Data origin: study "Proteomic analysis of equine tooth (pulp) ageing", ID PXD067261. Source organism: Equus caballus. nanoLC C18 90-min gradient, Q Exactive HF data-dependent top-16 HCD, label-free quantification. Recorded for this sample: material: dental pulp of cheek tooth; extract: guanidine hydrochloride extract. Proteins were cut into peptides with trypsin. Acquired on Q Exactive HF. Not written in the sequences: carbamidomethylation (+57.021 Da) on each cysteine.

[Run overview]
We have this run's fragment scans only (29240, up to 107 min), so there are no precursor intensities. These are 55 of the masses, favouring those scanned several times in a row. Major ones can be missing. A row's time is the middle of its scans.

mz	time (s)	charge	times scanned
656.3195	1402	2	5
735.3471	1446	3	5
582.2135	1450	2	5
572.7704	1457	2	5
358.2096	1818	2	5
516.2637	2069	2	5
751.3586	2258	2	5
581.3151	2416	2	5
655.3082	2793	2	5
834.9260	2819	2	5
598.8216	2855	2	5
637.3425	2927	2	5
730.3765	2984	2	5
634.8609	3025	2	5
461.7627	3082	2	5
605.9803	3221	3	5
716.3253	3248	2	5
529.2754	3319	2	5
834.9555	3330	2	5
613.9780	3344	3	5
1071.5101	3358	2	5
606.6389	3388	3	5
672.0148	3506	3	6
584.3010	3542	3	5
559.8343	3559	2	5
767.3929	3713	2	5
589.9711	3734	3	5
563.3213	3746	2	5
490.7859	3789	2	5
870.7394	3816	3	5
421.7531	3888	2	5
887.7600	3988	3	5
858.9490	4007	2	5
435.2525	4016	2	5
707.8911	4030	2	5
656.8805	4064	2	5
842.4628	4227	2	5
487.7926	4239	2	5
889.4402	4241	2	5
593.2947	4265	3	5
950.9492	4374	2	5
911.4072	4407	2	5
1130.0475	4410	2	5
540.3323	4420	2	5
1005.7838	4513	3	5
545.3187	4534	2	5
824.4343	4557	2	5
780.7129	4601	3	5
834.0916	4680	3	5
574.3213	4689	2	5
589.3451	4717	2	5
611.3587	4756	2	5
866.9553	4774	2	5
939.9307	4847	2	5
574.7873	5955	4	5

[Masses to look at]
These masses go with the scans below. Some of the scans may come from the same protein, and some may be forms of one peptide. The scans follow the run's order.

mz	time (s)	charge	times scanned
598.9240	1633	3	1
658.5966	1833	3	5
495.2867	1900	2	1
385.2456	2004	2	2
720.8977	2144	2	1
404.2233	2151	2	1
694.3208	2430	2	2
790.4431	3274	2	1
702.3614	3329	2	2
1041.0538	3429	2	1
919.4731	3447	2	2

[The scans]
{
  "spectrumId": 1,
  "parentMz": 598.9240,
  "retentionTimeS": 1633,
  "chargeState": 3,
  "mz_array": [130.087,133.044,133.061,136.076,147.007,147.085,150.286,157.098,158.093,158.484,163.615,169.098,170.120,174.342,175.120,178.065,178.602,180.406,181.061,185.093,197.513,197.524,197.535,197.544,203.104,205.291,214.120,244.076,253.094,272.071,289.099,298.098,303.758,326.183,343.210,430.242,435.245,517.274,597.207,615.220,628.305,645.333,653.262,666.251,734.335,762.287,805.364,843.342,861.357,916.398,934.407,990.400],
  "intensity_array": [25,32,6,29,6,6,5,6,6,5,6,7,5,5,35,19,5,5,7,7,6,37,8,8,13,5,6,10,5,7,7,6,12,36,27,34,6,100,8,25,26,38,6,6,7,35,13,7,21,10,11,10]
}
Interpretation: TTCHDFVECQSSPAR (very high, 99%)
Source protein: Fibulin-2 (FBLN2, F6YCN2)
Interpreted peaks: 175.120 [y1 +R], 343.210 [y3 +PA], 430.242 [y4 +S], 517.274 [y5 +S], 645.333 [y6 +Q], 805.364 [y7 +C], 934.407 [y8 +E], 203.104 [b2 +TT], 615.220 [b5 +CHD], 762.287 [b6 +F], 861.357 [b7 +V], 990.400 [b8 +E], 158.093 [y1-NH3], 326.183 [y3-NH3], 628.305 [y6-NH3], 916.398 [y8-H2O], 185.093 [b2-H2O], 597.207 [b5-H2O], 843.342 [b7-H2O], 169.098 [PA internal], 253.094 [HD internal], 289.099 [CQ internal], 298.098 [CH internal], 133.044 [Imm-C(cam)]

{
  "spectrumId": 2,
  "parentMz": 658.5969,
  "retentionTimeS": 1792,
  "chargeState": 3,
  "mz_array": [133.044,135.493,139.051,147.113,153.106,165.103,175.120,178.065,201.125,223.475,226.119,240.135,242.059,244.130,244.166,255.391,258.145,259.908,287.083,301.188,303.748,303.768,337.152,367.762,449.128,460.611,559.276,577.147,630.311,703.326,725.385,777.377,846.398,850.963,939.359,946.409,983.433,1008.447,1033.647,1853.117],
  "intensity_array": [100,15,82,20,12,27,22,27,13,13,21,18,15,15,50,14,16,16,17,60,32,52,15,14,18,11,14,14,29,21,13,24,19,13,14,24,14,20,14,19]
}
Interpretation: none found

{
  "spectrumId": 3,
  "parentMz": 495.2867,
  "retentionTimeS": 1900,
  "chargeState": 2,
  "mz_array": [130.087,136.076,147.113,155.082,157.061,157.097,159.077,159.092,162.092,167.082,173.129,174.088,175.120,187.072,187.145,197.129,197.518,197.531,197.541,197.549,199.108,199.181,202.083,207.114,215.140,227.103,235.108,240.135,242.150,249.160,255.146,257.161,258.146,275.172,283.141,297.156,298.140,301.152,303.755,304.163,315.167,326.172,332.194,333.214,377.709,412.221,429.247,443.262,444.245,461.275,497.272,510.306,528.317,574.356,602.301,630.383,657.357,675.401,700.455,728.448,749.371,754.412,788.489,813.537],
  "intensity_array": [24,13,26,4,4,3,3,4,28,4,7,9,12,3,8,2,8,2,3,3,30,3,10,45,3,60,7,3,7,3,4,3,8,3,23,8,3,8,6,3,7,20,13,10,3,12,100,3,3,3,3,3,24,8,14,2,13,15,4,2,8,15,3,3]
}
Interpretation: NSLTLQSVK (very high, 99%)
Source protein: Phosphoglucomutase 2 (PGM2, A0A3Q2GWI8)
Interpreted peaks: 147.113 [y1 +K], 333.214 [y3 +SV], 461.275 [y4 +Q], 574.356 [y5 +L], 675.401 [y6 +T], 788.489 [y7 +L], 202.083 [b2 +NS], 315.167 [b3 +L], 657.357 [b6 +TLQ], 130.087 [y1-NH3], 443.262 [y4-H2O], 444.245 [y4-NH3], 297.156 [b3-H2O], 298.140 [b3-NH3], 174.088 [a2]
Likely interfering peptide: FSPEVPGQK (2+), giving 235.108 [b2], 275.172 [y2], 332.194 [y3], 429.247 [y4], 528.317 [y5], 754.412 [y7]

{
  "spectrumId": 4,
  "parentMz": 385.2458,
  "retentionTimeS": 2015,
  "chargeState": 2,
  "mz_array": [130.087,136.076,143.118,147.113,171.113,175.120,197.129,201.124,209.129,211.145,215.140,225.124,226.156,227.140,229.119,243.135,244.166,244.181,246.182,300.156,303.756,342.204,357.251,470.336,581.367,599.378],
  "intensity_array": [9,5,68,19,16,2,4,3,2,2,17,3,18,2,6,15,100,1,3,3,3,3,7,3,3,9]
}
Interpretation: AVEIIPK (very high, 98%)
Source protein: Gelsolin (GSN, Q28372)
Interpreted peaks: 147.113 [y1 +K], 244.166 [y2 +P], 357.251 [y3 +I], 470.336 [y4 +I], 599.378 [y5 +E], 171.113 [b2 +AV], 300.156 [b3 +E], 130.087 [y1-NH3], 226.156 [y2-H2O], 227.140 [y2-NH3], 581.367 [y5-H2O], 143.118 [a2], 201.124 [VE-CO internal], 211.145 [IP internal], 215.140 [EI-CO internal], 225.124 [EI-H2O internal], 229.119 [VE internal], 243.135 [EI internal], 342.204 [VEI internal]

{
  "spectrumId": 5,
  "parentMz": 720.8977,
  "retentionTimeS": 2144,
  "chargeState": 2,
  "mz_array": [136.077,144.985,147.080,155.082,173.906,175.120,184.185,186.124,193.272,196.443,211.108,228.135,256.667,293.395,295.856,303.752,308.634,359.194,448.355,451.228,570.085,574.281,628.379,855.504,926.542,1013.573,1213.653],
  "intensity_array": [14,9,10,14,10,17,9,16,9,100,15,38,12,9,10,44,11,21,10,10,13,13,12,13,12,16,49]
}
Interpretation: VQEASAQVLRPGVS (high, 90%)
Source protein: Alpha-1-B glycoprotein (A1BG, F6VJR6)
Interpreted peaks: 359.194 [y4], 628.379 [y6 +LR], 855.504 [y8 +QV], 926.542 [y9 +A], 1013.573 [y10 +S], 1213.653 [y12 +EA], 228.135 [b2 +VQ], 211.108 [b2-NH3]

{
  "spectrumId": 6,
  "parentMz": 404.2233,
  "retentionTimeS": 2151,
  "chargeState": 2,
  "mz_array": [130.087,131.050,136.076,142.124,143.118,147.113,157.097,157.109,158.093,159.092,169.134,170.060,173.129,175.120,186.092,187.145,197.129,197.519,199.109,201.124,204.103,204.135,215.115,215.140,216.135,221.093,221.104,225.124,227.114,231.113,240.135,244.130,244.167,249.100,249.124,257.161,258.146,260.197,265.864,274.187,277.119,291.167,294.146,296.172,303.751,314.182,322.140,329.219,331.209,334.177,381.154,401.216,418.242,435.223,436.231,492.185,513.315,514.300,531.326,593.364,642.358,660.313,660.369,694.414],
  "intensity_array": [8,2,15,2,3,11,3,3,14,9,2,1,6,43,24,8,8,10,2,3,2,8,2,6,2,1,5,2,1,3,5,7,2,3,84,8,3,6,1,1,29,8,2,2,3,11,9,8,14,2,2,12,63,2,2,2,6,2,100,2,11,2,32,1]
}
Interpretation: FEISGVR (very high, 99%)
Source protein: Phosphoglucomutase 2 (PGM2, A0A3Q2GWI8)
Interpreted peaks: 175.120 [y1 +R], 274.187 [y2 +V], 331.209 [y3 +G], 418.242 [y4 +S], 531.326 [y5 +I], 660.369 [y6 +E], 277.119 [b2 +FE], 157.109 [y1-H2O], 158.093 [y1-NH3], 257.161 [y2-NH3], 314.182 [y3-NH3], 401.216 [y4-NH3], 513.315 [y5-H2O], 514.300 [y5-NH3], 642.358 [y6-H2O], 249.124 [a2], 157.097 [GV internal], 173.129 [IS-CO internal], 201.124 [IS internal], 240.135 [ISG-H2O internal], 244.130 [SGV internal], 258.146 [ISG internal]

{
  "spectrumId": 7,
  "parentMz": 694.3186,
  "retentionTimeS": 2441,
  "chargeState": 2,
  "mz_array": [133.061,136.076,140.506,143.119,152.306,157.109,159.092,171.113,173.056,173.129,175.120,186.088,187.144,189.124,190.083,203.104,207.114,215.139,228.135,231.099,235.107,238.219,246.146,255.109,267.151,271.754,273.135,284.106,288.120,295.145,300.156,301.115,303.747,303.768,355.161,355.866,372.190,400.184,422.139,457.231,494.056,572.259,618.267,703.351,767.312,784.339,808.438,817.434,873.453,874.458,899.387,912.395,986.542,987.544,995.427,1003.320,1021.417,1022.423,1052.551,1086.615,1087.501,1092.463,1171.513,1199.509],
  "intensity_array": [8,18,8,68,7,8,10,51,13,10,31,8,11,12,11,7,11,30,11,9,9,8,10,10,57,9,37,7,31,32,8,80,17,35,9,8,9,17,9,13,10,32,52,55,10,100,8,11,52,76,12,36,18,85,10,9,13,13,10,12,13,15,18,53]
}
Interpretation: NWRDPDQTEGLG (very high, 99%)
Source protein: Gelsolin (GSN, Q28372)
Interpreted peaks: 189.124 [y2 +LG], 246.146 [y3 +G], 1087.501 [y10], 457.231 [b3 +NWR], 572.259 [b4 +D], 784.339 [b6 +PD], 912.395 [b7 +Q], 1199.509 [b10 +TEG], 171.113 [y2-H2O], 228.135 [y3-H2O], 284.106 [b2-NH3], 767.312 [b6-NH3], 995.427 [b8-H2O], 273.135 [a2], 1171.513 [a10], 288.120 [TEG internal], 300.156 [EGL internal], 159.092 [Imm-W]

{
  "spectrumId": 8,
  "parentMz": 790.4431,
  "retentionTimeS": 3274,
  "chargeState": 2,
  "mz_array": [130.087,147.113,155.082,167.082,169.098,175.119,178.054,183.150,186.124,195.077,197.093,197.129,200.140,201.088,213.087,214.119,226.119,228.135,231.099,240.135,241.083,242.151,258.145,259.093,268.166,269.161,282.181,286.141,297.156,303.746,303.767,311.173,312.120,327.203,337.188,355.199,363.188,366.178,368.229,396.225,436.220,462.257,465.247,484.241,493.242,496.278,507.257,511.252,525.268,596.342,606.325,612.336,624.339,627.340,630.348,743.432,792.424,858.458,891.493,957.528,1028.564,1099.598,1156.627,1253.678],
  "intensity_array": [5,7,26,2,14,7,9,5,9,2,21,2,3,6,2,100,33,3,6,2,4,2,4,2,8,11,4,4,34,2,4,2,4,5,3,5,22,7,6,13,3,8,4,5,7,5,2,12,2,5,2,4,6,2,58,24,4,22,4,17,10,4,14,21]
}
Interpretation: VNLPGAAVDLPAVSEK (very high, 99%)
Source protein: Pyruvate kinase (PKM, A0A3Q2I196)
Interpreted peaks: 147.113 [y1 +K], 363.188 [y3 +SE], 462.257 [y4 +V], 630.348 [y6 +PA], 743.432 [y7 +L], 858.458 [y8 +D], 957.528 [y9 +V], 1028.564 [y10 +A], 1099.598 [y11 +A], 1156.627 [y12 +G], 1253.678 [y13 +P], 627.340 [y13 2+], 214.119 [b2 +VN], 327.203 [b3 +L], 130.087 [y1-NH3], 258.145 [y2-H2O], 612.336 [y6-H2O], 197.093 [b2-NH3], 606.325 [b7-NH3], 186.124 [a2], 155.082 [PG internal], 169.098 [PA internal], 200.140 [NL-CO internal], 226.119 [PGA internal], 228.135 [NL internal], 242.151 [AAV internal], 268.166 [LPG internal], 282.181 [LPA internal], 286.141 [AVD internal], 297.156 [PGAA internal], 355.199 [PAVS internal], 396.225 [PGAAV internal], 484.241 [PAVSE internal], 511.252 [PGAAVD internal]

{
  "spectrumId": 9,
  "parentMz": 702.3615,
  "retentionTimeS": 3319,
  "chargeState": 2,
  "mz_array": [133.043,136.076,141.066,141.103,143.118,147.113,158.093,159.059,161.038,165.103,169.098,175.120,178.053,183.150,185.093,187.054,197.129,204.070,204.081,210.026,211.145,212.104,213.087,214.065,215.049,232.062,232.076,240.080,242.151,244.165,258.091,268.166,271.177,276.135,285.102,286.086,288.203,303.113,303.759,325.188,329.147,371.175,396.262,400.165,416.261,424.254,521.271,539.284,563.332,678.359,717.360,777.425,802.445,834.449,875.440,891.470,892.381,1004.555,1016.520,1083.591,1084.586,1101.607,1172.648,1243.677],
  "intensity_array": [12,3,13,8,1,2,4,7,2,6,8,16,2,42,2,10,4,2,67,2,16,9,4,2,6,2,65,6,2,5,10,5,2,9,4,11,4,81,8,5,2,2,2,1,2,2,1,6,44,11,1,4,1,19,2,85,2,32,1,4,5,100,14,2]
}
Interpretation: CAAPLGGVDFQLR (very high, 99%)
Source protein: Alpha-1-B glycoprotein (A1BG, F6VJR6)
Interpreted peaks: 175.120 [y1 +R], 288.203 [y2 +L], 416.261 [y3 +Q], 563.332 [y4 +F], 678.359 [y5 +D], 777.425 [y6 +V], 834.449 [y7 +G], 891.470 [y8 +G], 1004.555 [y9 +L], 1101.607 [y10 +P], 1172.648 [y11 +A], 1243.677 [y12 +A], 232.076 [b2 +CA], 303.113 [b3 +A], 400.165 [b4 +P], 158.093 [y1-NH3], 271.177 [y2-NH3], 1083.591 [y10-H2O], 1084.586 [y10-NH3], 214.065 [b2-H2O], 285.102 [b3-H2O], 133.043 [a1], 204.081 [a2], 141.103 [AP-CO internal], 169.098 [AP internal], 183.150 [PL-CO internal], 211.145 [PL internal], 242.151 [QL internal], 268.166 [PLG internal], 276.135 [FQ internal], 325.188 [PLGG internal], 329.147 [GGVD internal], 424.254 [PLGGV internal], 539.284 [PLGGVD internal]

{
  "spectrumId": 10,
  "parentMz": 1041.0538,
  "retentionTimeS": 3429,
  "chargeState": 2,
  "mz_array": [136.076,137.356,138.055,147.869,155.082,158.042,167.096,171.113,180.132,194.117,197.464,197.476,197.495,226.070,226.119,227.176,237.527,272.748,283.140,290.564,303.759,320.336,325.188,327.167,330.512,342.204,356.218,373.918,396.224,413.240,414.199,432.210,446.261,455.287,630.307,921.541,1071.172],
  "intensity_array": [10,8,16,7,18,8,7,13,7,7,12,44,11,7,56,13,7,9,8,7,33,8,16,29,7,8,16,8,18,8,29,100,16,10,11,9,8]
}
Interpretation: IIEVAPQVATQSVNPTPGATS isolated at M+1 (high, 90%)
Source protein: Selenide, water dikinase 1 (SEPHS1, F7CD67)
Interpreted peaks: 432.210 [y5], 630.307 [y7 +PT], 227.176 [b2 +II], 356.218 [b3 +E], 455.287 [b4 +V], 921.541 [b9], 414.199 [y5-H2O], 226.119 [PGA internal], 325.188 [PQV internal], 327.167 [TPGA internal], 342.204 [IEV internal], 396.224 [VAPQ internal], 413.240 [IEVA internal]

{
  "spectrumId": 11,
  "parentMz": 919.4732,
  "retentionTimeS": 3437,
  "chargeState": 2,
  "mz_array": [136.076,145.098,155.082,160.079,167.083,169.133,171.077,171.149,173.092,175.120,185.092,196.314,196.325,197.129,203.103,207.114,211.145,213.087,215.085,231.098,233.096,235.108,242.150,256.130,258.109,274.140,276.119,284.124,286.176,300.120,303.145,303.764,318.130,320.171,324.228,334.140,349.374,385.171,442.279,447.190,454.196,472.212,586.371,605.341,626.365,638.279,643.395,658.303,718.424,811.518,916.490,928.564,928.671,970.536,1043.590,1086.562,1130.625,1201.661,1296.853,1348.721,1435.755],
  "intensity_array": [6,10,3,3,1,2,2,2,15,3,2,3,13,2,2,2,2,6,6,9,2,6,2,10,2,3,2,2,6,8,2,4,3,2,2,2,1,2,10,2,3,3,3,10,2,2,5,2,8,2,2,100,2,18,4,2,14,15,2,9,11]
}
Interpretation: TATESFASDPILYRPVA (very high, 99%)
Source protein: Pyruvate kinase (PKM, A0A3Q2I196)
Interpreted peaks: 286.176 [y3 +PVA], 442.279 [y4 +R], 605.341 [y5 +Y], 718.424 [y6 +L], 928.564 [y8 +PI], 1043.590 [y9 +D], 1130.625 [y10 +S], 1201.661 [y11 +A], 1348.721 [y12 +F], 1435.755 [y13 +S], 173.092 [b2 +TA], 274.140 [b3 +T], 155.082 [b2-H2O], 256.130 [b3-H2O], 385.171 [b4-H2O], 145.098 [a2], 169.133 [PV-CO internal], 185.092 [DP-CO internal], 197.129 [PV internal], 203.103 [TE-CO internal], 207.114 [SF-CO internal], 211.145 [PI internal], 213.087 [DP internal], 231.098 [TE internal], 235.108 [SF internal], 300.120 [SDP internal], 318.130 [TES internal], 320.171 [YR internal], 324.228 [PIL internal], 643.395 [PILYR internal], 136.076 [Imm-Y]

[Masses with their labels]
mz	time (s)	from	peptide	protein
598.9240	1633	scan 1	TTCHDFVECQSSPAR	FBLN2
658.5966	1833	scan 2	unknown	-
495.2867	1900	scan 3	NSLTLQSVK	PGM2
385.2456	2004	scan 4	AVEIIPK	GSN
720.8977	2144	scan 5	VQEASAQVLRPGVS	A1BG
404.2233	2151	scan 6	FEISGVR	PGM2
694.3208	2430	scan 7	NWRDPDQTEGLG	GSN
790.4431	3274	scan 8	VNLPGAAVDLPAVSEK	PKM
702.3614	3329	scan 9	CAAPLGGVDFQLR	A1BG
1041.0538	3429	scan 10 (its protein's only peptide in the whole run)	IIEVAPQVATQSVNPTPGATS isolated at M+1	SEPHS1 (rests on one peptide)
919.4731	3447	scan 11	TATESFASDPILYRPVA	PKM

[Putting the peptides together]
- Scans 3 and 6: 2 peptides of Phosphoglucomutase 2 (PGM2, A0A3Q2GWI8). These scans cover residues 35-43 and 520-526 of its 619 residues.
- Scans 4 and 7: 2 peptides of Gelsolin (GSN, Q28372). These scans cover residues 344-355 and 527-533 of its 731 residues.
- Scans 5 and 9: 2 peptides of Alpha-1-B glycoprotein (A1BG, F6VJR6). These scans cover residues 217-230 and 235-247 of its 506 residues.
- Scans 8 and 11: 2 peptides of Pyruvate kinase (PKM, A0A3Q2I196). These scans cover residues 159-175 and 275-290 of its 597 residues.